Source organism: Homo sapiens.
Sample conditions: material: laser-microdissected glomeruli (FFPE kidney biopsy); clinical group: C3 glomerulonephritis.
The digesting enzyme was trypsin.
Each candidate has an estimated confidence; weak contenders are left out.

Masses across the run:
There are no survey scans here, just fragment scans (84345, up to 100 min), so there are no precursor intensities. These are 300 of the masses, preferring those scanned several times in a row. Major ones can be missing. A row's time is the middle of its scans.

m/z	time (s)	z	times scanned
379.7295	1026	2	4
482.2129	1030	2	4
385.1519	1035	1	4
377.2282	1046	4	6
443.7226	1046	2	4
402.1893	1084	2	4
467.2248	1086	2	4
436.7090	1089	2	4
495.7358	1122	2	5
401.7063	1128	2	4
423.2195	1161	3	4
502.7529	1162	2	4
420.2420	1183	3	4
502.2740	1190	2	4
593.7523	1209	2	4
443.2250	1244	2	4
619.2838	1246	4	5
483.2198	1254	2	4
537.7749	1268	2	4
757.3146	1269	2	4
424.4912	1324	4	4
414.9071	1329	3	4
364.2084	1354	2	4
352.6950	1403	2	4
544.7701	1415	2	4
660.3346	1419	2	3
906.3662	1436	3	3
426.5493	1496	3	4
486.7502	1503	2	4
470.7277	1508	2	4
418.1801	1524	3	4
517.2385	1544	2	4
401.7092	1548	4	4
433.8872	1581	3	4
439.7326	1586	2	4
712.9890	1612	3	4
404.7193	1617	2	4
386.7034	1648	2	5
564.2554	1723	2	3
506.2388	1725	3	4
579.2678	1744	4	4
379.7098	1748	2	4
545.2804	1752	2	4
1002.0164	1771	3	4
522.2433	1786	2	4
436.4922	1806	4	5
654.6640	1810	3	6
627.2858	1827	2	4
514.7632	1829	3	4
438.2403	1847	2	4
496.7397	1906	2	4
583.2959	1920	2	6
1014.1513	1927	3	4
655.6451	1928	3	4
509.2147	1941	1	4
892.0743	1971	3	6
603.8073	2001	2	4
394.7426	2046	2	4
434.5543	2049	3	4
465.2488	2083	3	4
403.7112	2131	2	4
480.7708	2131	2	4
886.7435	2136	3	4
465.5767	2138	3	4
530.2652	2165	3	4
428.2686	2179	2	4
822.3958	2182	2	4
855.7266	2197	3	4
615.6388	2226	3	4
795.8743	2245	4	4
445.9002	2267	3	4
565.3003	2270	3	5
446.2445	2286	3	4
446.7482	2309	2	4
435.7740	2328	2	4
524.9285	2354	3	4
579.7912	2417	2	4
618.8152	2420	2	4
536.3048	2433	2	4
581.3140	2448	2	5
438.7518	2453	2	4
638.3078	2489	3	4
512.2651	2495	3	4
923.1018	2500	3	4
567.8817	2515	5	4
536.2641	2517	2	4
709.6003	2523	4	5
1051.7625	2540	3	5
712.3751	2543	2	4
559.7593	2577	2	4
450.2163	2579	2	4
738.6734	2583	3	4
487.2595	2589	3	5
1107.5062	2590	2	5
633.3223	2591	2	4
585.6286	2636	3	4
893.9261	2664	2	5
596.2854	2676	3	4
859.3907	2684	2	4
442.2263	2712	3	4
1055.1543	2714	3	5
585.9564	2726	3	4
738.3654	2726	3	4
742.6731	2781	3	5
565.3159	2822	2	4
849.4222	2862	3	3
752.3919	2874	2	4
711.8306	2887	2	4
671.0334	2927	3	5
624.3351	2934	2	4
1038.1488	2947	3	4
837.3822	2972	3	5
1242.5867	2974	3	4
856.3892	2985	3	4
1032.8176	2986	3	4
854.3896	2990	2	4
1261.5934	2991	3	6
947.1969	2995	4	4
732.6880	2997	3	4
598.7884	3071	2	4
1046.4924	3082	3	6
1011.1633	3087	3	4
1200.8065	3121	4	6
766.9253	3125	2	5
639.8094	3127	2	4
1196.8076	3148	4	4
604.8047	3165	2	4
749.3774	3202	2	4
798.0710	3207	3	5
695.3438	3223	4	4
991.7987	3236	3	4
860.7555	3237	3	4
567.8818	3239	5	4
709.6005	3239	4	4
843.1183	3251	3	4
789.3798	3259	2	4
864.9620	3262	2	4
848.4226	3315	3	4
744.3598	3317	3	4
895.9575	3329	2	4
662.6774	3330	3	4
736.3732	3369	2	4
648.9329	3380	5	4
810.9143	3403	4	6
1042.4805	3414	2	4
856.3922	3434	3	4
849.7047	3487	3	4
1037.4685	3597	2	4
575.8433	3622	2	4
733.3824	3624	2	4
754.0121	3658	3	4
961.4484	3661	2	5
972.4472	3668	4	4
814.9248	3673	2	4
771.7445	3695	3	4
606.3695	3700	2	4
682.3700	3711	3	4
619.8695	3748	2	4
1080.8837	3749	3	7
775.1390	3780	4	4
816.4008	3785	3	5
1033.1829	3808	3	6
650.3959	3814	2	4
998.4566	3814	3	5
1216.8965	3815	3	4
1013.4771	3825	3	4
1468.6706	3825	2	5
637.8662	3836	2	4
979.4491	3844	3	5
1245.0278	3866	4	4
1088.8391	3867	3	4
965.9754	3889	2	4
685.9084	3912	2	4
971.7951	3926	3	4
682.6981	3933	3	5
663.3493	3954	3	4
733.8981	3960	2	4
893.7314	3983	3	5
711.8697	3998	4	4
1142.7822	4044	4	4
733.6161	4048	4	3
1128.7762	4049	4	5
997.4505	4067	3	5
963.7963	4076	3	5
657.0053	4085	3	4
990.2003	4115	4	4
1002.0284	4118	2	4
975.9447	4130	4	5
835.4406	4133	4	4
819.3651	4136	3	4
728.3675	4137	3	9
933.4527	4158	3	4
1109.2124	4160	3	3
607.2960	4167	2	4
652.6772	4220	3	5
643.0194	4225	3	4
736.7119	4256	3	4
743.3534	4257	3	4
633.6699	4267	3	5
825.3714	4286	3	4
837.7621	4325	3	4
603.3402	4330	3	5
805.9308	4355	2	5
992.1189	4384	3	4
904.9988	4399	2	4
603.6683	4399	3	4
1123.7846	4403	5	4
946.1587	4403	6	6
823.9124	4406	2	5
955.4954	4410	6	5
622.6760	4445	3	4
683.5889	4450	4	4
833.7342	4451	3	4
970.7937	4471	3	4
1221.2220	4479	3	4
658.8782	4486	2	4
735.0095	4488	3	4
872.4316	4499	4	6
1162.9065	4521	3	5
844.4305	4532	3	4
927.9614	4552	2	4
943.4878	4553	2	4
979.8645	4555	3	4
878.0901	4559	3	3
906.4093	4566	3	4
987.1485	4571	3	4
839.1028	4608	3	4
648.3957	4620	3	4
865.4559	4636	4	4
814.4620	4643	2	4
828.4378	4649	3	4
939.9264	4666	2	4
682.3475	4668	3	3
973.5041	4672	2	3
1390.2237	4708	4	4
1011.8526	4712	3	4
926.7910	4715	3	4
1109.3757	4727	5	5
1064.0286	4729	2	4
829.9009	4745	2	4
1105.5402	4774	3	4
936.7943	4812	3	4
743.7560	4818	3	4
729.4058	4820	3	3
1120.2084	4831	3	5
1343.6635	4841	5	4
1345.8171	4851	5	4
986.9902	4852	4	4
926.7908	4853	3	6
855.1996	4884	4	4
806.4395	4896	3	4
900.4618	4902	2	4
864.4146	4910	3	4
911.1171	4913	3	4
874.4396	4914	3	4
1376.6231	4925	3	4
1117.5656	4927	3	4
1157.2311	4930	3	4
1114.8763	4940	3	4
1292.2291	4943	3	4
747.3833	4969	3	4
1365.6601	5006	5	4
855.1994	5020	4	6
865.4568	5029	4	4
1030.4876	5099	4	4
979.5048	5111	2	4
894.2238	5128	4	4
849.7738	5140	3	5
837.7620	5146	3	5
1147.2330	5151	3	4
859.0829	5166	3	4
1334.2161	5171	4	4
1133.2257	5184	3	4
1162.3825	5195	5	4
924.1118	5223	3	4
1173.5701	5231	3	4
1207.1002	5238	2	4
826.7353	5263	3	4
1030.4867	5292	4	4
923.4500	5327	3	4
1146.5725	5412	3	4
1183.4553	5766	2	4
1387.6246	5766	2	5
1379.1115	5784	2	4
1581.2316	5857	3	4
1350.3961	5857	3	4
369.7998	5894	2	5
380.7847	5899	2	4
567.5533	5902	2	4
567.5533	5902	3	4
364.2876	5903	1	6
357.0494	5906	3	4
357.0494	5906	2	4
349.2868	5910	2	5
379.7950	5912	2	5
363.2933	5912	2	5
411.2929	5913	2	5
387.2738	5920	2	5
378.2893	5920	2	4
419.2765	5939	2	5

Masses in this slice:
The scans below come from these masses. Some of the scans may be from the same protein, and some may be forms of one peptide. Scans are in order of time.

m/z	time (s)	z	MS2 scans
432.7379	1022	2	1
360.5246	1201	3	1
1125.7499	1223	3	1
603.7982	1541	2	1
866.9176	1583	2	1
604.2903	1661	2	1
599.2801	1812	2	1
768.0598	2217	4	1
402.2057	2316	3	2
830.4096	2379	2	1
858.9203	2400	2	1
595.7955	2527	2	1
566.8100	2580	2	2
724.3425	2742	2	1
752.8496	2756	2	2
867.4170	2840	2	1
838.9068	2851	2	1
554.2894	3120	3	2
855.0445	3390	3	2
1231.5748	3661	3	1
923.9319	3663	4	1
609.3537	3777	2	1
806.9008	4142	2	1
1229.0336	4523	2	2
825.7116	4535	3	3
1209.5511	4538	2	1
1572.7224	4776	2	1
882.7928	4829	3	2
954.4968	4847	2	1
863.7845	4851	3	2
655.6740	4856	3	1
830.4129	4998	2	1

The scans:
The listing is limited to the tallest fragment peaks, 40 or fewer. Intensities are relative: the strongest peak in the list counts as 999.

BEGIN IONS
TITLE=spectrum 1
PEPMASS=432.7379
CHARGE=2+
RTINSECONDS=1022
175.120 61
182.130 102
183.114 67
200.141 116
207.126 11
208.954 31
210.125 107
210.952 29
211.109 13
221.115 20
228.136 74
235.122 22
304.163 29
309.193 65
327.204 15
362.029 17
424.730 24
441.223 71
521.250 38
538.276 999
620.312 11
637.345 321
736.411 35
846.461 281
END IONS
Peptide call: QVVPHER, 99%
Protein: Laminin subunit alpha-5 (LAMA5, O15230)
Fragment annotation:
175.12	y(1)
304.16	y(2)
441.22	y(3)
538.28	y(4)
637.35	y(5)
736.41	y(6)
228.14	b(2)
327.20	b(3)
521.25	y(4)-NH3
620.31	y(5)-NH3
210.13	b(2)-H2O
211.11	b(2)-NH3
309.19	b(3)-H2O
200.14	a(2)
207.13	int PH-CO
235.12	int PH

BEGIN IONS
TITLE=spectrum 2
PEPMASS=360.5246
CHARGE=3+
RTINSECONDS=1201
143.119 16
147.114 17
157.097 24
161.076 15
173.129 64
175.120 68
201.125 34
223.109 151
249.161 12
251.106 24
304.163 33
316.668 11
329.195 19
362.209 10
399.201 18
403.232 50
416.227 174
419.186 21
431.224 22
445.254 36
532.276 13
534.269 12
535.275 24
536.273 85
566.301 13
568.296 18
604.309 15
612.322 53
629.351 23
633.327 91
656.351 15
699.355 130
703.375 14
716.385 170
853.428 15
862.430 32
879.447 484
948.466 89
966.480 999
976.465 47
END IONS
Peptide call: LSYSGRPGSR, 99%
Protein: PDZ and LIM domain protein 2 (PDLIM2, Q96JY6)
Fragment annotation:
175.12	y(1)
416.23	y(4)
629.35	y(6)
716.39	y(7)
879.45	y(8)
966.48	y(9)
201.13	b(2)
399.20	y(4)-NH3
612.32	y(6)-NH3
699.36	y(7)-NH3
862.43	y(8)-NH3
431.22	y(8)-H2O^2+
948.47	y(9)-H2O
173.13	a(2)
223.11	int SY-CO
251.11	int SY

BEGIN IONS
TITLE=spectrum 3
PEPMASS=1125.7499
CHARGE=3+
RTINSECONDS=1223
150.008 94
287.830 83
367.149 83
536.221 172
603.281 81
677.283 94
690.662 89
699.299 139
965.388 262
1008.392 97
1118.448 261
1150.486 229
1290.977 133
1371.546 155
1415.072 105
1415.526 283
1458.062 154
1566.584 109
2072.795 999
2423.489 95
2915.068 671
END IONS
Peptide call: TGSSQSSC[Carbamidomethyl]C[Carbamidomethyl]GQYGSGGSQSC[Carbamidomethyl]SN[Deamidated]GQHEYGSC[Carbamidomethyl]GR, 85%
Protein: Filaggrin-2 (FLG2, Q5D862), a common contaminant
Fragment annotation:
536.22	y(5)
699.30	y(6)
965.39	y(8)
1150.49	y(10)
1008.39	y(19)^2+
2072.80	y(20)
1118.45	y(21)^2+
1290.98	y(24)^2+
2915.07	y(27)
1458.06	y(27)^2+

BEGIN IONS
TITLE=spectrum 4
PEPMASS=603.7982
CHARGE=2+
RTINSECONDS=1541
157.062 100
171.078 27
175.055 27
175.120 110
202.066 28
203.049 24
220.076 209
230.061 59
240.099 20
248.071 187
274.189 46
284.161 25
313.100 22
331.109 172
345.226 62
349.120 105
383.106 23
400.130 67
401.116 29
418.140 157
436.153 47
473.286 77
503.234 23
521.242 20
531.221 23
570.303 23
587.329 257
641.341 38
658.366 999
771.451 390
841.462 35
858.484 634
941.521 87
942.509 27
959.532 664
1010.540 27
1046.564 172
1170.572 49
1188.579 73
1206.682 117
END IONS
Peptide call: C[Carbamidomethyl]STSIANQAVR, 99%
Protein: PDZ and LIM domain protein 2 (PDLIM2, Q96JY6)
Fragment annotation:
175.12	y(1)
274.19	y(2)
345.23	y(3)
473.29	y(4)
587.33	y(5)
658.37	y(6)
771.45	y(7)
858.48	y(8)
959.53	y(9)
1046.56	y(10)
248.07	b(2)
349.12	b(3)
436.15	b(4)
570.30	y(5)-NH3
641.34	y(6)-NH3
841.46	y(8)-NH3
941.52	y(9)-H2O
942.51	y(9)-NH3
230.06	b(2)-H2O
331.11	b(3)-H2O
418.14	b(4)-H2O
531.22	b(5)-H2O
220.08	a(2)

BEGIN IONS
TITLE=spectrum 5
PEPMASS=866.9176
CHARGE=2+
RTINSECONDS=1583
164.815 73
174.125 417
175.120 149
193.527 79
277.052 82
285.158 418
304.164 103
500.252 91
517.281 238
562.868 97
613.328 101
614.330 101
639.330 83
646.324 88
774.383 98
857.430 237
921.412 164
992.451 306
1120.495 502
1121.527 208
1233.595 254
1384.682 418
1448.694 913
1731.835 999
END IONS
Peptide call: [Carbamidomethyl]-VQSQLQAM[Oxidation]QENVER, 65%
Protein: Laminin subunit alpha-5 (LAMA5, O15230), if the peptide is right
Fragment annotation:
175.12	y(1)
304.16	y(2)
517.28	y(4)
646.32	y(5)
774.38	y(6)
921.41	y(7)
992.45	y(8)
1120.50	y(9)
1233.60	y(10)
1448.69	y(12)
285.16	b(2)
500.25	b(4)
613.33	b(5)

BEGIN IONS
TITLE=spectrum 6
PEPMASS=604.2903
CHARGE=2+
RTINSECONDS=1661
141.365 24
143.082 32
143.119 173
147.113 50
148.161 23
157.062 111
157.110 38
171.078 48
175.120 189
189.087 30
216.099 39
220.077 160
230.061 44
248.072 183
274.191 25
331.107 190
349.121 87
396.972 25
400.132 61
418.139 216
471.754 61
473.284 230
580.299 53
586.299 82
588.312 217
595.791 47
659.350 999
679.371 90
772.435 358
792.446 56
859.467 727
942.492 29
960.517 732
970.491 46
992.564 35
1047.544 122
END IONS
Compared with scan 4, this peptide measures about 0.98 Da heavier. Shared peaks include scan 4's b(2), b(3), y(1), y(2) and y(4). Moved by the same mass: scan 4's y(5) to 588.31, y(6) to 659.35, y(7) to 772.44, y(8) to 859.47, y(9) to 960.52.
Peptide call: C[Carbamidomethyl]STSIAN[Deamidated]QAVR, 98%
Protein: PDZ and LIM domain protein 2 (PDLIM2, Q96JY6)
Fragment annotation:
175.12	y(1)
274.19	y(2)
473.28	y(4)
588.31	y(5)
659.35	y(6)
772.44	y(7)
859.47	y(8)
960.52	y(9)
1047.54	y(10)
248.07	b(2)
349.12	b(3)
157.11	y(1)-H2O
471.75	y(9)-H2O^2+
230.06	b(2)-H2O
331.11	b(3)-H2O
418.14	b(4)-H2O
220.08	a(2)
171.08	int ST-H2O
189.09	int ST

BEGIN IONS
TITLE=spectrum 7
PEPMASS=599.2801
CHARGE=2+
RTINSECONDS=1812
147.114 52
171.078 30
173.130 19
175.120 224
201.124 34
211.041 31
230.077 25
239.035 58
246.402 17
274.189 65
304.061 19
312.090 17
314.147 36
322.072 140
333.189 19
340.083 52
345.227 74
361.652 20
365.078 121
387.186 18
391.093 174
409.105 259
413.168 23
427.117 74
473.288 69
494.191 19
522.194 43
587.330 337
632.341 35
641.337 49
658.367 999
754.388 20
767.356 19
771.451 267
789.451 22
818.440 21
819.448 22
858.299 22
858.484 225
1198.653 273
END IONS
Against scan 4, the neutral mass is about 9.04 Da lighter. Shared peaks include scan 4's y(1), y(2), y(3), y(4), y(5), y(6), y(7) and y(8). Moved by the same mass: that scan's b(2) to 239.04, b(3) to 340.08, b(4) to 427.12.
Peptide call: C[Trioxidation]STSIANQAVR, 85%
Protein: PDZ and LIM domain protein 2 (PDLIM2, Q96JY6)
Fragment annotation:
175.12	y(1)
274.19	y(2)
345.23	y(3)
473.29	y(4)
587.33	y(5)
658.37	y(6)
771.45	y(7)
858.48	y(8)
239.04	b(2)
340.08	b(3)
427.12	b(4)
641.34	y(6)-NH3
322.07	b(3)-H2O
409.11	b(4)-H2O
522.19	b(5)-H2O
211.04	a(2)
312.09	a(3)
173.13	int SI-CO
201.12	int SI
314.15	int ANQ

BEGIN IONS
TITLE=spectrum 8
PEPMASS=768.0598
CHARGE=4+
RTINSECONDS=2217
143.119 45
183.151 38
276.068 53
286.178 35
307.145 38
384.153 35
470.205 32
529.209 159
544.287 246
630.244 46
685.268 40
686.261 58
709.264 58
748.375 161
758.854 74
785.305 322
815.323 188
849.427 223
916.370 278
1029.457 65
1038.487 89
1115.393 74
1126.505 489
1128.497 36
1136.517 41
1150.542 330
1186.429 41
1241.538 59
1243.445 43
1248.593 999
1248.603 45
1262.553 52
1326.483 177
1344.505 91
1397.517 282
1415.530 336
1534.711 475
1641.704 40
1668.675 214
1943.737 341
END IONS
Peptide call: C[Carbamidomethyl]RPC[Carbamidomethyl]DC[Carbamidomethyl]HEAGTAPGVC[Carbamidomethyl]DPLTGQC[Carbamidomethyl]YC[Carbamidomethyl]K, 99%
Protein: Laminin subunit alpha-5 (LAMA5, O15230)
Fragment annotation:
307.15	y(2)
470.21	y(3)
630.24	y(4)
815.32	y(6)
916.37	y(7)
1029.46	y(8)
1126.51	y(9)
1241.54	y(10)
1115.39	b(8)
1186.43	b(9)
1243.45	b(10)
1344.51	b(11)
1415.53	b(12)
785.31	b(14)^2+
1668.68	b(15)
1943.74	b(17)
1326.48	b(11)-H2O
1397.52	b(12)-H2O
276.07	int C[Carbamidomethyl]D
529.21	int PGVC[Carbamidomethyl]D

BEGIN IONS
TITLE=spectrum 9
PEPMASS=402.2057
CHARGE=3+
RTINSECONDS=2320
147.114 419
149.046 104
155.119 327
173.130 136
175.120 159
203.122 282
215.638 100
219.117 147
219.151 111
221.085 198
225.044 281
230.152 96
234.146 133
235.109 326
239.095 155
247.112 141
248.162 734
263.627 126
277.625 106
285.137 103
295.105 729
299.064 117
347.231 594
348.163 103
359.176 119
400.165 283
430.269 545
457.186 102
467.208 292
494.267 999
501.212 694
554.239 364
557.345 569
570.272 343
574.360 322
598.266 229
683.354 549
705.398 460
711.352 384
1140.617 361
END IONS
Peptide call: DFHTPIM[Oxidation]VTK, 99%
Protein: PDZ and LIM domain protein 2 (PDLIM2, Q96JY6)
Fragment annotation:
147.11	y(1)
248.16	y(2)
347.23	y(3)
494.27	y(4)
400.17	b(3)
501.21	b(4)
598.27	b(5)
711.35	b(6)
230.15	y(2)-H2O
430.27	y(4)-CH4SO
235.11	a(2)
570.27	a(5)
683.35	a(6)
348.16	int M[Oxidation]VT

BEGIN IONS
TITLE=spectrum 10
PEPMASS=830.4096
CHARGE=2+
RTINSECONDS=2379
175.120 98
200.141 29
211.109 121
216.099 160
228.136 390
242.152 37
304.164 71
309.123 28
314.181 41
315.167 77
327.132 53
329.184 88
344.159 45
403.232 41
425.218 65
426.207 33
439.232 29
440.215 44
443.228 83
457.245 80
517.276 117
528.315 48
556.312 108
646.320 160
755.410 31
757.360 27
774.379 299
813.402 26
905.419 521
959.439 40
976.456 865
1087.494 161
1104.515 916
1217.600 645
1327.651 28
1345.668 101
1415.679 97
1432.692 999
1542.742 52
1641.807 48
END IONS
Peptide call: VQSQLQAMQENVER, 99%
Protein: Laminin subunit alpha-5 (LAMA5, O15230)
Fragment annotation:
175.12	y(1)
304.16	y(2)
403.23	y(3)
517.28	y(4)
646.32	y(5)
774.38	y(6)
905.42	y(7)
976.46	y(8)
1104.52	y(9)
1217.60	y(10)
1345.67	y(11)
1432.69	y(12)
228.14	b(2)
315.17	b(3)
443.23	b(4)
556.31	b(5)
755.41	b(7)
959.44	y(8)-NH3
1087.49	y(9)-NH3
1327.65	y(11)-H2O
1415.68	y(12)-NH3
1542.74	y(13)-H2O
211.11	b(2)-NH3
425.22	b(4)-H2O
200.14	a(2)
528.32	a(5)
216.10	int QS
242.15	int QL
329.18	int SQL
344.16	int QSQ
457.25	int QSQL

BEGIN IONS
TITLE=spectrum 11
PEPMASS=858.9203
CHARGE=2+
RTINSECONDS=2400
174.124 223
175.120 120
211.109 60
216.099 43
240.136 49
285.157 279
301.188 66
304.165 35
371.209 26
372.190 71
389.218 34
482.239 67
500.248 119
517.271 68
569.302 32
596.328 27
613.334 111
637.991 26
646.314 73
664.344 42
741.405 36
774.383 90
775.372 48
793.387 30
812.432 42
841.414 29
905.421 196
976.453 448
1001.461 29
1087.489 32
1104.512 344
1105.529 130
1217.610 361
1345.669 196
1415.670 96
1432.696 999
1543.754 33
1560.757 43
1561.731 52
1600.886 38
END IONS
Against scan 10, the neutral mass is about 57.02 Da heavier. The peaks in common include scan 10's y(5), y(6), y(7), y(8), y(9), y(10), y(11) and y(12). Shifted by that mass: that scan's b(2) to 285.16, b(3) to 372.19, b(4) to 500.25, b(5) to 613.33, b(7) to 812.43.
Peptide call: [Carbamidomethyl]-VQSQLQAMQENVER, 85%
Protein: Laminin subunit alpha-5 (LAMA5, O15230)
Fragment annotation:
175.12	y(1)
304.17	y(2)
517.27	y(4)
646.31	y(5)
774.38	y(6)
905.42	y(7)
976.45	y(8)
1104.51	y(9)
1217.61	y(10)
1345.67	y(11)
1432.70	y(12)
1560.76	y(13)
285.16	b(2)
372.19	b(3)
500.25	b(4)
613.33	b(5)
741.41	b(6)
812.43	b(7)
1087.49	y(9)-NH3
1415.67	y(12)-NH3
1543.75	y(13)-NH3
482.24	b(4)-H2O
216.10	int QS

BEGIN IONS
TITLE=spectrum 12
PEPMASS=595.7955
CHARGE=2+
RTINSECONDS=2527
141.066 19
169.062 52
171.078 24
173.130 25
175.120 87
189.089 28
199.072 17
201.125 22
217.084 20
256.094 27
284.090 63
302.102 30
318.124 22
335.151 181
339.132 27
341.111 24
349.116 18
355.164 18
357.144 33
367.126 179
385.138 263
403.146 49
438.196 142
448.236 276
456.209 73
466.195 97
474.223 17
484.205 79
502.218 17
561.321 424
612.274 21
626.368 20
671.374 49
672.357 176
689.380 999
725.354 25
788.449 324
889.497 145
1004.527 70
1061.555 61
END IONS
Peptide call: EGDTVQLLC[Carbamidomethyl]R, 99%
Protein: Basal cell adhesion molecule (BCAM, P50895)
Fragment annotation:
175.12	y(1)
335.15	y(2)
448.24	y(3)
561.32	y(4)
689.38	y(5)
788.45	y(6)
889.50	y(7)
1004.53	y(8)
1061.56	y(9)
302.10	b(3)
403.15	b(4)
502.22	b(5)
318.12	y(2)-NH3
672.36	y(5)-NH3
169.06	b(2)-H2O
284.09	b(3)-H2O
385.14	b(4)-H2O
484.21	b(5)-H2O
725.35	b(7)-H2O
474.22	a(5)
173.13	int TV-CO
189.09	int DT-CO
199.07	int DT-H2O
201.13	int TV
217.08	int DT

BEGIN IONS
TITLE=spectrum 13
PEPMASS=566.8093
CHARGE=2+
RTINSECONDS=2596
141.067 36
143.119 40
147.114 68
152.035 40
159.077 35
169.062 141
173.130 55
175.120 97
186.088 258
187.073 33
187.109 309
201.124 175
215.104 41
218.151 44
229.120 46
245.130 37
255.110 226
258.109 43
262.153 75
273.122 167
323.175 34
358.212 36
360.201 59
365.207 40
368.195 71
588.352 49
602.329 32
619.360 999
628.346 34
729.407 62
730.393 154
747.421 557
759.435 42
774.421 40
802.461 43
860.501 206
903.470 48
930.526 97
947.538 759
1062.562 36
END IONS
Peptide call: GQSIQPFISR, 99%
Protein: Collagen alpha-5(IV) chain (COL4A5, P29400)
Fragment annotation:
175.12	y(1)
262.15	y(2)
619.36	y(5)
747.42	y(6)
860.50	y(7)
947.54	y(8)
186.09	b(2)
273.12	b(3)
358.21	y(3)-NH3
602.33	y(5)-NH3
729.41	y(6)-H2O
730.39	y(6)-NH3
365.21	y(6)-H2O^2+
169.06	b(2)-NH3
255.11	b(3)-H2O
368.20	b(4)-H2O
173.13	int SI-CO
201.12	int SI
245.13	int PF

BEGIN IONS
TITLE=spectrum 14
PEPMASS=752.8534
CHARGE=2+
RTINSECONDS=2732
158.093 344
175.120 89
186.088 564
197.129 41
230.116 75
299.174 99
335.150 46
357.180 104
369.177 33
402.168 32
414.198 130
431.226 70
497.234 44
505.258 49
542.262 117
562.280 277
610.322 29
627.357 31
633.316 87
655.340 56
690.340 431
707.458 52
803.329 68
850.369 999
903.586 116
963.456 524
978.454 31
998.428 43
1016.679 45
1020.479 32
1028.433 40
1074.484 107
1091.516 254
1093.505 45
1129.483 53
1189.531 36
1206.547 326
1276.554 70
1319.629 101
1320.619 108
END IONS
Peptide call: [Carbamidomethyl]-GALDQLC[Carbamidomethyl]GAGGLC[Carbamidomethyl]R, 70%
Protein: Laminin subunit alpha-5 (LAMA5, O15230), if the peptide is right
Fragment annotation:
175.12	y(1)
335.15	y(2)
505.26	y(4)
562.28	y(5)
633.32	y(6)
690.34	y(7)
850.37	y(8)
963.46	y(9)
1091.52	y(10)
1206.55	y(11)
1319.63	y(12)
186.09	b(2)
299.17	b(3)
414.20	b(4)
542.26	b(5)
655.34	b(6)
1074.48	y(10)-NH3
1189.53	y(11)-NH3
158.09	a(2)
357.18	int LDQ

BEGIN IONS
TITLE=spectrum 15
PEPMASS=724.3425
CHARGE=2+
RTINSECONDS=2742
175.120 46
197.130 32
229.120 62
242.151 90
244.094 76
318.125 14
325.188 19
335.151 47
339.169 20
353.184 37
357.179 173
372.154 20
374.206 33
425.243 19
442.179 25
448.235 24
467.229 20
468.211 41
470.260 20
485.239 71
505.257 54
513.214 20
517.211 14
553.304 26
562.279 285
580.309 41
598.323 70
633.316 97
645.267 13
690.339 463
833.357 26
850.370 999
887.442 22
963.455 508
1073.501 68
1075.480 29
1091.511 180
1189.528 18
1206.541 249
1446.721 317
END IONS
Peptide call: GALDQLC[Carbamidomethyl]GAGGLC[Carbamidomethyl]R, 99%
Protein: Laminin subunit alpha-5 (LAMA5, O15230)
Fragment annotation:
175.12	y(1)
335.15	y(2)
448.24	y(3)
505.26	y(4)
562.28	y(5)
633.32	y(6)
690.34	y(7)
850.37	y(8)
963.46	y(9)
1091.51	y(10)
1206.54	y(11)
242.15	b(3)
357.18	b(4)
485.24	b(5)
598.32	b(6)
318.13	y(2)-NH3
339.17	b(4)-H2O
467.23	b(5)-H2O
468.21	b(5)-NH3
580.31	b(6)-H2O
229.12	int LD
244.09	int DQ
470.26	int LDQL
517.21	int DQLC[Carbamidomethyl]

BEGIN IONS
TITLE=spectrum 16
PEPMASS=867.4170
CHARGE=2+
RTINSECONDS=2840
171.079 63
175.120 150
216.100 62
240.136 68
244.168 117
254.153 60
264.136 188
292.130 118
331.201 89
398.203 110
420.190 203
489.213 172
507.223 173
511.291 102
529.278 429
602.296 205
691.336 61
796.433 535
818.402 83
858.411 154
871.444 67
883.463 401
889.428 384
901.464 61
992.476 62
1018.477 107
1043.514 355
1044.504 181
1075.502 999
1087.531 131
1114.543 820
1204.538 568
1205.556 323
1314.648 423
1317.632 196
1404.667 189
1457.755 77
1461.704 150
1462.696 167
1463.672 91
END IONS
Peptide call: [Carbamidomethyl]-SFQSLAC[Carbamidomethyl]SPGLPAADR, 65%
Protein: PDZ and LIM domain protein 2 (PDLIM2, Q96JY6), if the peptide is right
Fragment annotation:
175.12	y(1)
529.28	y(5)
796.43	y(8)
883.46	y(9)
1043.51	y(10)
1114.54	y(11)
1314.65	y(13)
292.13	b(2)
420.19	b(3)
507.22	b(4)
691.34	b(6)
1205.56	b(11)
489.21	b(4)-H2O
602.30	b(5)-H2O
264.14	a(2)
858.41	precursor-H2O^2+
216.10	int QS
240.14	int PAA

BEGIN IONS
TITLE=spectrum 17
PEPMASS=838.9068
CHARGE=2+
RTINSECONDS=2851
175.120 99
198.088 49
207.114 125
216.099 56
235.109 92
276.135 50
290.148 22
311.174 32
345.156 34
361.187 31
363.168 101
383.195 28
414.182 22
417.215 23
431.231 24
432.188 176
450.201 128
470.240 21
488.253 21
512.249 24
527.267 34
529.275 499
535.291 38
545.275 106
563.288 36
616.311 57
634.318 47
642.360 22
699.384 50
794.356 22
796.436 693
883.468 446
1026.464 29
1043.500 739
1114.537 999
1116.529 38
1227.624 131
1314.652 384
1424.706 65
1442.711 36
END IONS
Peptide call: SFQSLAC[Carbamidomethyl]SPGLPAADR, 99%
Protein: PDZ and LIM domain protein 2 (PDLIM2, Q96JY6)
Fragment annotation:
175.12	y(1)
290.15	y(2)
361.19	y(3)
529.28	y(5)
642.36	y(6)
699.38	y(7)
796.44	y(8)
883.47	y(9)
1043.50	y(10)
1114.54	y(11)
1227.62	y(12)
1314.65	y(13)
1442.71	y(14)
235.11	b(2)
363.17	b(3)
450.20	b(4)
563.29	b(5)
634.32	b(6)
794.36	b(7)
512.25	y(5)-NH3
1026.46	y(10)-NH3
1424.71	y(14)-H2O
345.16	b(3)-H2O
432.19	b(4)-H2O
545.28	b(5)-H2O
616.31	b(6)-H2O
207.11	a(2)
535.29	a(5)
198.09	int QS-H2O
216.10	int QS
276.14	int FQ

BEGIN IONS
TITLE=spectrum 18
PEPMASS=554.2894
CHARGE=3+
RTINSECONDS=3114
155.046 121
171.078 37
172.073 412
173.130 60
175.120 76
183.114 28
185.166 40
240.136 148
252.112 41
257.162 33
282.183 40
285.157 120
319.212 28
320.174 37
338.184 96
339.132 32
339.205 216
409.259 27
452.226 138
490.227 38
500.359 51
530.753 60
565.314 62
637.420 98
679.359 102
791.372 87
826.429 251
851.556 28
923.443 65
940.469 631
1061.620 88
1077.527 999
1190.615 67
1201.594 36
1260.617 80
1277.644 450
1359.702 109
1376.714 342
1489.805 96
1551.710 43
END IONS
Peptide call: GNLVSIHNFNINYR, 99%
Protein: Bone marrow proteoglycan (PRG2, P13727)
Fragment annotation:
175.12	y(1)
338.18	y(2)
452.23	y(3)
565.31	y(4)
679.36	y(5)
826.43	y(6)
940.47	y(7)
1077.53	y(8)
1190.62	y(9)
1277.64	y(10)
1376.71	y(11)
1489.81	y(12)
172.07	b(2)
285.16	b(3)
320.17	y(2)-H2O
923.44	y(7)-NH3
530.75	y(8)-NH3^2+
1260.62	y(10)-NH3
1359.70	y(11)-NH3
155.05	b(2)-NH3
257.16	a(3)
252.11	int HN

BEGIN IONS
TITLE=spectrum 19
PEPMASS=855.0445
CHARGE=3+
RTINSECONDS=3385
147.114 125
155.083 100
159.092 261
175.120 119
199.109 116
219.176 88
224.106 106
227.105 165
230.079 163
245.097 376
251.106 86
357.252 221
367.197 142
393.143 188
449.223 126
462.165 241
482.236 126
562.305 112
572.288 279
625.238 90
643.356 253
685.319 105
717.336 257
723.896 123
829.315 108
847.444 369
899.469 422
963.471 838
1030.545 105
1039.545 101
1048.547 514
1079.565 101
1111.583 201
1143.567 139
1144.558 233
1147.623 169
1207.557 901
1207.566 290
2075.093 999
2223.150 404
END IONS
Peptide call: NDYSYWLSTPEPM[Oxidation]PM[Oxidation]SM[Oxidation]QPLK, 15%; alternatively NDYSYWLSTPEP[Oxidation]MPM[Oxidation]SM[Oxidation]QPLK, 10%
Protein: Collagen alpha-5(IV) chain (COL4A5, P29400), if the peptide is right
Fragment annotation (best match):
147.11	y(1)
357.25	y(3)
963.47	y(8)
482.24	y(8)^2+
1207.56	y(10)
717.34	y(12)^2+
230.08	b(2)
393.14	b(3)
829.32	b(6)
899.47	y(8)-CH4SO
1143.57	y(10)-CH4SO
462.17	b(4)-H2O
625.24	b(5)-H2O
159.09	Imm-W

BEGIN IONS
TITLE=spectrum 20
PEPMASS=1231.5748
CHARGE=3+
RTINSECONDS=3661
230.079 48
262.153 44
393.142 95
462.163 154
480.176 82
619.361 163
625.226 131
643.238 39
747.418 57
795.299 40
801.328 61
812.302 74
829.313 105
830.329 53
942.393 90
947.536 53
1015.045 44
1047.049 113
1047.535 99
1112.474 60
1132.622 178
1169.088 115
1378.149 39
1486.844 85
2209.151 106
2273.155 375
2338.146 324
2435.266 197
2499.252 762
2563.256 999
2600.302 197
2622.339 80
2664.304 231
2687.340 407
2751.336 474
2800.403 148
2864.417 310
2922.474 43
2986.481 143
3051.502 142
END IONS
Peptide call: NDYSYWLSTPEPM[Oxidation]PM[Oxidation]SM[Oxidation]QP[Oxidation]LKGQSIQPFISR, 25%; alternatively NDYSYWLSTPEPM[Oxidation]P[Oxidation]MSM[Oxidation]QP[Oxidation]LKGQSIQPFISR, 10%; alternatively NDYSYWLSTPEP[Oxidation]MPM[Oxidation]SM[Oxidation]QP[Oxidation]LKGQSIQPFISR, 10%; alternatively NDYSYWLSTPEPM[Oxidation]P[Oxidation]M[Oxidation]SMQP[Oxidation]LKGQSIQPFISR, 10%
Protein: Collagen alpha-5(IV) chain (COL4A5, P29400), if the peptide is right
Fragment annotation (best match):
262.15	y(2)
619.36	y(5)
747.42	y(6)
947.54	y(8)
1132.62	y(10)
1486.84	y(13)
1047.05	y(18)^2+
1169.09	y(20)^2+
2563.26	y(22)
2664.30	y(23)
2751.34	y(24)
2864.42	y(25)
230.08	b(2)
393.14	b(3)
480.18	b(4)
643.24	b(5)
829.31	b(6)
942.39	b(7)
1015.05	y(18)-CH4SO^2+
2273.16	y(20)-CH4SO
2499.25	y(22)-CH4SO
2600.30	y(23)-CH4SO
2687.34	y(24)-CH4SO
462.16	b(4)-H2O
625.23	b(5)-H2O
812.30	b(6)-NH3
1112.47	b(9)-H2O
801.33	a(6)

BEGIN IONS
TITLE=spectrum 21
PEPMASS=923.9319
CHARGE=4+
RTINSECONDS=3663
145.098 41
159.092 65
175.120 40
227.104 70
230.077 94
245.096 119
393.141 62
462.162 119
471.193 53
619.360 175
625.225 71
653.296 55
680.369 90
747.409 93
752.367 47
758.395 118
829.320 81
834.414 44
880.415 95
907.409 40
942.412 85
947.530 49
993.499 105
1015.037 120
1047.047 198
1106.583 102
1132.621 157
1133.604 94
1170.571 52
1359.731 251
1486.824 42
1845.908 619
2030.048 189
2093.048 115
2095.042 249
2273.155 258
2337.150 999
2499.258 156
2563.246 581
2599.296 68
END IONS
Peptide call: unidentified

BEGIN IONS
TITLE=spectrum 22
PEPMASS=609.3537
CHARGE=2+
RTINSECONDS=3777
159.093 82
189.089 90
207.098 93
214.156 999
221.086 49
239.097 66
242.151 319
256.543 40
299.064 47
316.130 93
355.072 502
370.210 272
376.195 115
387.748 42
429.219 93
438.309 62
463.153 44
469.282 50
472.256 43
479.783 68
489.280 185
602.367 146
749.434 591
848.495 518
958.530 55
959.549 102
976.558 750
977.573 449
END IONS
Peptide call: [Carbamidomethyl]-AIQVFLLGGSR, 65%
Protein: Laminin subunit alpha-5 (LAMA5, O15230), if the peptide is right
Fragment annotation:
376.20	y(4)
489.28	y(5)
602.37	y(6)
749.43	y(7)
848.50	y(8)
976.56	y(9)
242.15	b(2)
370.21	b(3)
469.28	b(4)
472.26	y(5)-NH3
479.78	y(9)-H2O^2+
214.16	a(2)

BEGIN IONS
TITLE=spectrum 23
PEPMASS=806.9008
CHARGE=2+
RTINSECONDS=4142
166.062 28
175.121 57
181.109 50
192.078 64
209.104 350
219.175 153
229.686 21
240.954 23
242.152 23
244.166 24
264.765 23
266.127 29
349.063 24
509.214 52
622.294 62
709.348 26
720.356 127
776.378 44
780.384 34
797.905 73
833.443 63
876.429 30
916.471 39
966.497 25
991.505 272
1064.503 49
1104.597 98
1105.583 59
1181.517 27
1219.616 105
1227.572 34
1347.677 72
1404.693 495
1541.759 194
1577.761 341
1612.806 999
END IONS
Peptide call: AHGQDLGTLGSC[Carbamidomethyl]LQR, 90%
Protein: Collagen alpha-3(IV) chain (COL4A3, Q01955)
Fragment annotation:
175.12	y(1)
720.36	y(6)
833.44	y(7)
991.51	y(9)
1104.60	y(10)
1219.62	y(11)
1347.68	y(12)
1404.69	y(13)
1541.76	y(14)
209.10	b(2)
266.13	b(3)
509.21	b(5)
622.29	b(6)
916.47	y(8)-H2O
876.43	b(9)-NH3
181.11	a(2)
797.91	precursor-H2O^2+
1612.81	precursor
242.15	int LQ

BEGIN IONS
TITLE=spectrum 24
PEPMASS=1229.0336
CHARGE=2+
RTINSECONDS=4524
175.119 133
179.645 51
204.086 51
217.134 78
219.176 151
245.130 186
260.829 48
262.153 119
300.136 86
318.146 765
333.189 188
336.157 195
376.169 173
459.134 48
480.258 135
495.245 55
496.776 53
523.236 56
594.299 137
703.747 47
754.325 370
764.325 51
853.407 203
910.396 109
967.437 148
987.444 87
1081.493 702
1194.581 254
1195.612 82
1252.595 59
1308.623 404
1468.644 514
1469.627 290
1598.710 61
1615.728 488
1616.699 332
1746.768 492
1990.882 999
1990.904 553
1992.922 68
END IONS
Peptide call: FSTMPFMFC[Carbamidomethyl]NINNVC[Carbamidomethyl]NFASR, 99%
Protein: Collagen alpha-5(IV) chain (COL4A5, P29400)
Fragment annotation:
175.12	y(1)
262.15	y(2)
333.19	y(3)
480.26	y(4)
594.30	y(5)
754.33	y(6)
853.41	y(7)
967.44	y(8)
1081.49	y(9)
1194.58	y(10)
1308.62	y(11)
1468.64	y(12)
1615.73	y(13)
1746.77	y(14)
1990.88	y(16)
336.16	b(3)
1598.71	y(13)-NH3
987.44	y(16)-NH3^2+
318.15	b(3)-H2O
217.13	int PF-CO
245.13	int PF
376.17	int MPF
523.24	int PFMF

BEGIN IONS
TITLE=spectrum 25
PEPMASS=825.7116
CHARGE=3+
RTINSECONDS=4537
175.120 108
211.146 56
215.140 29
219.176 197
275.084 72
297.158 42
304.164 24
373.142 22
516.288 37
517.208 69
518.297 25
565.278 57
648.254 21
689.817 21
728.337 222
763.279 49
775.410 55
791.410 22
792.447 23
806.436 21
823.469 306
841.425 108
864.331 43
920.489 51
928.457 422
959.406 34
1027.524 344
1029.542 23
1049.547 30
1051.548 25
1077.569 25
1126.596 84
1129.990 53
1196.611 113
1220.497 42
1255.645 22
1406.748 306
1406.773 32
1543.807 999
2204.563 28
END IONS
Peptide call: [Carbamidomethyl]-GC[Carbamidomethyl]IEMDTLNEEVVSLYNFER, 85%
Protein: Laminin subunit alpha-5 (LAMA5, O15230)
Fragment annotation:
175.12	y(1)
304.16	y(2)
565.28	y(4)
728.34	y(5)
841.43	y(6)
928.46	y(7)
1027.52	y(8)
1126.60	y(9)
1255.65	y(10)
275.08	b(2)
517.21	b(4)
648.25	b(5)
763.28	b(6)
864.33	b(7)
1220.50	b(10)
959.41	b(8)-H2O
215.14	int TL

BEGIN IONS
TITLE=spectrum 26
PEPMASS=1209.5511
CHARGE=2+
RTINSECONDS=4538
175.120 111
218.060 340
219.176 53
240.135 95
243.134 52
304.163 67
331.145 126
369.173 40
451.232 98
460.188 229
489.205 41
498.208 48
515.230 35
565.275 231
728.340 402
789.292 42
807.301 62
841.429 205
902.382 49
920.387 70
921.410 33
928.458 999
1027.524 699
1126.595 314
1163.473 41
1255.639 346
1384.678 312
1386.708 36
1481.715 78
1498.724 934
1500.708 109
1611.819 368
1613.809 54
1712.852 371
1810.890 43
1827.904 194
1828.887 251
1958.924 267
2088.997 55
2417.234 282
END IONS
Against scan 25, this peptide measures about 57.03 Da lighter. The peaks in common include that scan's y(2), y(4), y(5), y(6), y(7), y(8), y(9) and y(10). Shifted by that mass: that scan's b(2) to 218.06, b(4) to 460.19, b(7) to 807.30, b(10) to 1163.47.
Peptide call: GC[Carbamidomethyl]IEMDTLNEEVVSLYNFER, 99%
Protein: Laminin subunit alpha-5 (LAMA5, O15230)
Fragment annotation:
175.12	y(1)
304.16	y(2)
451.23	y(3)
565.28	y(4)
728.34	y(5)
841.43	y(6)
928.46	y(7)
1027.52	y(8)
1126.60	y(9)
1255.64	y(10)
1384.68	y(11)
1498.72	y(12)
1611.82	y(13)
1712.85	y(14)
1958.92	y(16)
218.06	b(2)
331.15	b(3)
460.19	b(4)
807.30	b(7)
920.39	b(8)
1163.47	b(10)
789.29	b(7)-H2O
902.38	b(8)-H2O
243.13	int IE
489.21	int IEMD

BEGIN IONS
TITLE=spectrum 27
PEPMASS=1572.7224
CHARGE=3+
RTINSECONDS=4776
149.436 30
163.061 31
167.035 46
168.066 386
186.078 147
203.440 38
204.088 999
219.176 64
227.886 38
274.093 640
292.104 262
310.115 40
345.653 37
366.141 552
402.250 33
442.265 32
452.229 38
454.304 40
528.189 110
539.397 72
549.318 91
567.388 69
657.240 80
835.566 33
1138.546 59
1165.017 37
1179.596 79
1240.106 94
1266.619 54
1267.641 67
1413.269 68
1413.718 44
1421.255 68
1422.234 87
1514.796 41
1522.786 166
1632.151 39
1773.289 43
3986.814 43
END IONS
Peptide call: LLLGGLPESGTIYNFSGC[Carbamidomethyl]ISNVFVQR with an N-glycan of about 1874 Da, composition not settled, taking the precursor as the M+1 isotope peak, 90%
Protein: Laminin subunit alpha-5 (LAMA5, O15230)
Fragment annotation:
402.25	y(3)
549.32	y(4)
1179.60	y(10)
1266.62	y(11)
1413.72	y(12)
454.30	b(5)
567.39	b(6)
539.40	a(6)
168.07	HexNAc-2H2O oxonium
186.08	HexNAc-H2O oxonium
204.09	HexNAc oxonium
366.14	HexHexNAc oxonium
528.19	Hex2HexNAc oxonium
1421.26	Y0^2+
1522.79	Y1^2+

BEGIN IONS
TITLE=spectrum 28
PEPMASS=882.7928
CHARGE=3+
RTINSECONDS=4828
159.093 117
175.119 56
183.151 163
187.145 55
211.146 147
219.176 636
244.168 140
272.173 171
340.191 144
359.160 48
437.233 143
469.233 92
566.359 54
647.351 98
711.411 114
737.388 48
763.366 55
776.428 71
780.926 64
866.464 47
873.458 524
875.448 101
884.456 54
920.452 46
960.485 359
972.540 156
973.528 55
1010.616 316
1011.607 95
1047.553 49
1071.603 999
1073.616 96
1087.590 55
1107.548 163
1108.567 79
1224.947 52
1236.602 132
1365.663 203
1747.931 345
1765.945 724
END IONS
Peptide call: FFLH[Carbamidomethyl]GVTLVPIEEFSPEFVEPR, 25%; alternatively [Carbamidomethyl]-FFLHGVTLVPIEEFSPEFVEPR, 10%
Protein: Laminin subunit alpha-5 (LAMA5, O15230), if the peptide is right
Fragment annotation (best match):
175.12	y(1)
272.17	y(2)
647.35	y(5)
873.46	y(7)
437.23	y(7)^2+
960.49	y(8)
1107.55	y(9)
1236.60	y(10)
1365.66	y(11)
972.54	b(8)
1071.60	b(9)
340.19	int PIE
469.23	int PIEE

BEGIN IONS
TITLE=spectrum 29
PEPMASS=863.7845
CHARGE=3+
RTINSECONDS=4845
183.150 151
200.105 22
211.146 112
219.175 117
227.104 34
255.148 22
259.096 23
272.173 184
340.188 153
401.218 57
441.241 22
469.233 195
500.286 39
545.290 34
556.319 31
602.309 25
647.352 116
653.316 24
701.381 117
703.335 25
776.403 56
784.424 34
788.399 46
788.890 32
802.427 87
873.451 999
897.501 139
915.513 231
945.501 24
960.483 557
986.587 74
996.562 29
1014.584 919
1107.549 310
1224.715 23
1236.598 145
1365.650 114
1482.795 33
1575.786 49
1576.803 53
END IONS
Peptide call: FFLHGVTLVPIEEFSPEFVEPR, 99%
Protein: Laminin subunit alpha-5 (LAMA5, O15230)
Fragment annotation:
272.17	y(2)
401.22	y(3)
500.29	y(4)
647.35	y(5)
776.40	y(6)
873.45	y(7)
960.48	y(8)
1107.55	y(9)
1236.60	y(10)
1365.65	y(11)
1575.79	y(13)
788.40	y(13)^2+
545.29	b(4)
602.31	b(5)
701.38	b(6)
802.43	b(7)
915.51	b(8)
1014.58	b(9)
556.32	b(10)^2+
1224.72	b(11)
1482.80	b(13)
255.15	y(2)-NH3
784.42	b(7)-H2O
897.50	b(8)-H2O
996.56	b(9)-H2O
986.59	a(9)
183.15	int PI-CO
211.15	int PI
227.10	int PE
259.10	int EE
340.19	int PIE
469.23	int PIEE
703.34	int PIEEFS
1576.80	y(13) 13C

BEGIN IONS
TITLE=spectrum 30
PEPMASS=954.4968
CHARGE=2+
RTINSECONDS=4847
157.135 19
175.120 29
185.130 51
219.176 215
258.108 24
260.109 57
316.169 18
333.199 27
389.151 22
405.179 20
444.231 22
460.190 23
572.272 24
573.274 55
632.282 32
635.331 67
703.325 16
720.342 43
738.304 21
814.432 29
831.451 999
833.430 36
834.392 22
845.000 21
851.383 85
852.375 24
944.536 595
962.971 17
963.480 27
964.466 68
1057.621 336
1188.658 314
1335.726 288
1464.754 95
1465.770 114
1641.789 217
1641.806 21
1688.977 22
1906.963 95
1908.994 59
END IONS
Peptide call: LAMQEFMILPVGAANFR, 99%
Protein: Alpha-enolase (ENO1, P06733)
Fragment annotation:
175.12	y(1)
635.33	y(6)
831.45	y(8)
944.54	y(9)
1057.62	y(10)
1188.66	y(11)
1335.73	y(12)
185.13	b(2)
316.17	b(3)
444.23	b(4)
573.27	b(5)
720.34	b(6)
851.38	b(7)
964.47	b(8)
814.43	y(8)-NH3
157.14	a(2)
258.11	int QE
260.11	int MQ
389.15	int MQE
405.18	int QEF
460.19	int AMQE

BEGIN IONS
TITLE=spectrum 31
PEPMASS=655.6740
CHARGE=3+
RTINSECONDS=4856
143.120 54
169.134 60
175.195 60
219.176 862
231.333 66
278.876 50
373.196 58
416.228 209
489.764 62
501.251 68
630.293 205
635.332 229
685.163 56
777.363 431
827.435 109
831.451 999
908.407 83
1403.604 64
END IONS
Peptide call: [Carbamidomethyl]-LAMQEFMILPVGAANFR, 40%
Protein: Alpha-enolase (ENO1, P06733), if the peptide is right
Fragment annotation:
635.33	y(6)
831.45	y(8)
416.23	y(8)^2+
373.20	b(3)
501.25	b(4)
630.29	b(5)
777.36	b(6)
908.41	b(7)
143.12	a(1)

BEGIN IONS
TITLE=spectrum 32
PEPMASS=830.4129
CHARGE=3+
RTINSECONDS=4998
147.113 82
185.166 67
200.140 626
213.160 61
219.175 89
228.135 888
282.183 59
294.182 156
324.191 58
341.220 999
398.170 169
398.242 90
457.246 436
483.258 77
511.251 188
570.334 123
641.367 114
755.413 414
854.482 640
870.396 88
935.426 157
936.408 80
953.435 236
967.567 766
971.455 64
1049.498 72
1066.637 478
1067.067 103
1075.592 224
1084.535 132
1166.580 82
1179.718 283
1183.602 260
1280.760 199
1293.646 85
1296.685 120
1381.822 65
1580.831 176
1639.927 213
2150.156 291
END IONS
Peptide call: NLFYVERDTGNLYC[Carbamidomethyl]TRPVDR picked at isotope +1, 50%
Protein: Desmocollin-2 (DSC2, Q02487), if the peptide is right
Fragment annotation:
1293.65	y(10)
228.14	b(2)
1049.50	y(8)-NH3
200.14	a(2)

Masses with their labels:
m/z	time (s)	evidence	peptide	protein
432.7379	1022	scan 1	QVVPHER	LAMA5
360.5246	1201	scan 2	LSYSGRPGSR	PDLIM2
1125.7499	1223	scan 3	TGSSQSSC[Carbamidomethyl]C[Carbamidomethyl]GQYGSGGSQSC[Carbamidomethyl]SN[Deamidated]GQHEYGSC[Carbamidomethyl]GR	FLG2, a contaminant
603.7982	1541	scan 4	C[Carbamidomethyl]STSIANQAVR	PDLIM2
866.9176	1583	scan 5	[Carbamidomethyl]-VQSQLQAM[Oxidation]QENVER (uncertain)	LAMA5, if the peptide is right
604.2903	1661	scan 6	C[Carbamidomethyl]STSIAN[Deamidated]QAVR	PDLIM2
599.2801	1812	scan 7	C[Trioxidation]STSIANQAVR	PDLIM2
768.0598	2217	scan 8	C[Carbamidomethyl]RPC[Carbamidomethyl]DC[Carbamidomethyl]HEAGTAPGVC[Carbamidomethyl]DPLTGQC[Carbamidomethyl]YC[Carbamidomethyl]K	LAMA5
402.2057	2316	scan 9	DFHTPIM[Oxidation]VTK	PDLIM2
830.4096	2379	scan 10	VQSQLQAMQENVER	LAMA5
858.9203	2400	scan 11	[Carbamidomethyl]-VQSQLQAMQENVER	LAMA5
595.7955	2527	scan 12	EGDTVQLLC[Carbamidomethyl]R	BCAM
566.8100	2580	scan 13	GQSIQPFISR	COL4A5
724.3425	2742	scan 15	GALDQLC[Carbamidomethyl]GAGGLC[Carbamidomethyl]R	LAMA5
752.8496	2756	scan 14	[Carbamidomethyl]-GALDQLC[Carbamidomethyl]GAGGLC[Carbamidomethyl]R (uncertain)	LAMA5, if the peptide is right
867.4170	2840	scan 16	[Carbamidomethyl]-SFQSLAC[Carbamidomethyl]SPGLPAADR (uncertain)	PDLIM2, if the peptide is right
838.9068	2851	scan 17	SFQSLAC[Carbamidomethyl]SPGLPAADR	PDLIM2
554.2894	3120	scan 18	GNLVSIHNFNINYR	PRG2
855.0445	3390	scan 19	NDYSYWLSTPEPM[Oxidation]PM[Oxidation]SM[Oxidation]QPLK (only a guess)	COL4A5, if the peptide is right
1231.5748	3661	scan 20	NDYSYWLSTPEPM[Oxidation]PM[Oxidation]SM[Oxidation]QP[Oxidation]LKGQSIQPFISR (only a guess)	COL4A5, if the peptide is right
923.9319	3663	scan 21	unassigned	-
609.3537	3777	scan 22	[Carbamidomethyl]-AIQVFLLGGSR (uncertain)	LAMA5, if the peptide is right
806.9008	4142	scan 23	AHGQDLGTLGSC[Carbamidomethyl]LQR	COL4A3
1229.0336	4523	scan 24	FSTMPFMFC[Carbamidomethyl]NINNVC[Carbamidomethyl]NFASR	COL4A5
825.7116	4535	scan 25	[Carbamidomethyl]-GC[Carbamidomethyl]IEMDTLNEEVVSLYNFER	LAMA5
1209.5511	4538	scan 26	GC[Carbamidomethyl]IEMDTLNEEVVSLYNFER	LAMA5
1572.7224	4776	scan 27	LLLGGLPESGTIYNFSGC[Carbamidomethyl]ISNVFVQR carrying about 1874 Da of N-glycan of unsettled composition, taking the precursor as the M+1 isotope peak	LAMA5
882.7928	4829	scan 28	FFLH[Carbamidomethyl]GVTLVPIEEFSPEFVEPR (only a guess)	LAMA5, if the peptide is right
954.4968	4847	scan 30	LAMQEFMILPVGAANFR	ENO1
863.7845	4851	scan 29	FFLHGVTLVPIEEFSPEFVEPR	LAMA5
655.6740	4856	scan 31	[Carbamidomethyl]-LAMQEFMILPVGAANFR (only a guess)	ENO1, if the peptide is right
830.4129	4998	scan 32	NLFYVERDTGNLYC[Carbamidomethyl]TRPVDR picked at isotope +1 (only a guess)	DSC2, if the peptide is right

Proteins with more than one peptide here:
- Scans 1, 8, 10, 11, 15, 25, 26, 27 and 29: 7 peptides of Laminin subunit alpha-5 (LAMA5, O15230). These scans cover residues 638-651, 1182-1203, 1574-1599, 1661-1667, 2646-2659, 2898-2917 and 3244-3269 of its 3695 residues. Scans 5, 14, 22 and 28 may belong here too.
- Scans 2, 4, 6, 7, 9 and 17: 4 peptides of PDZ and LIM domain protein 2 (PDLIM2, Q96JY6). These scans cover residues 22-31, 154-179 and 289-299 of its 352 residues. Scan 16 may belong here too.
- Scans 13 and 24: 2 peptides of Collagen alpha-5(IV) chain (COL4A5, P29400). These scans cover residues 1513-1532 and 1554-1563 of its 1685 residues. Scans 19 and 20 may belong here too.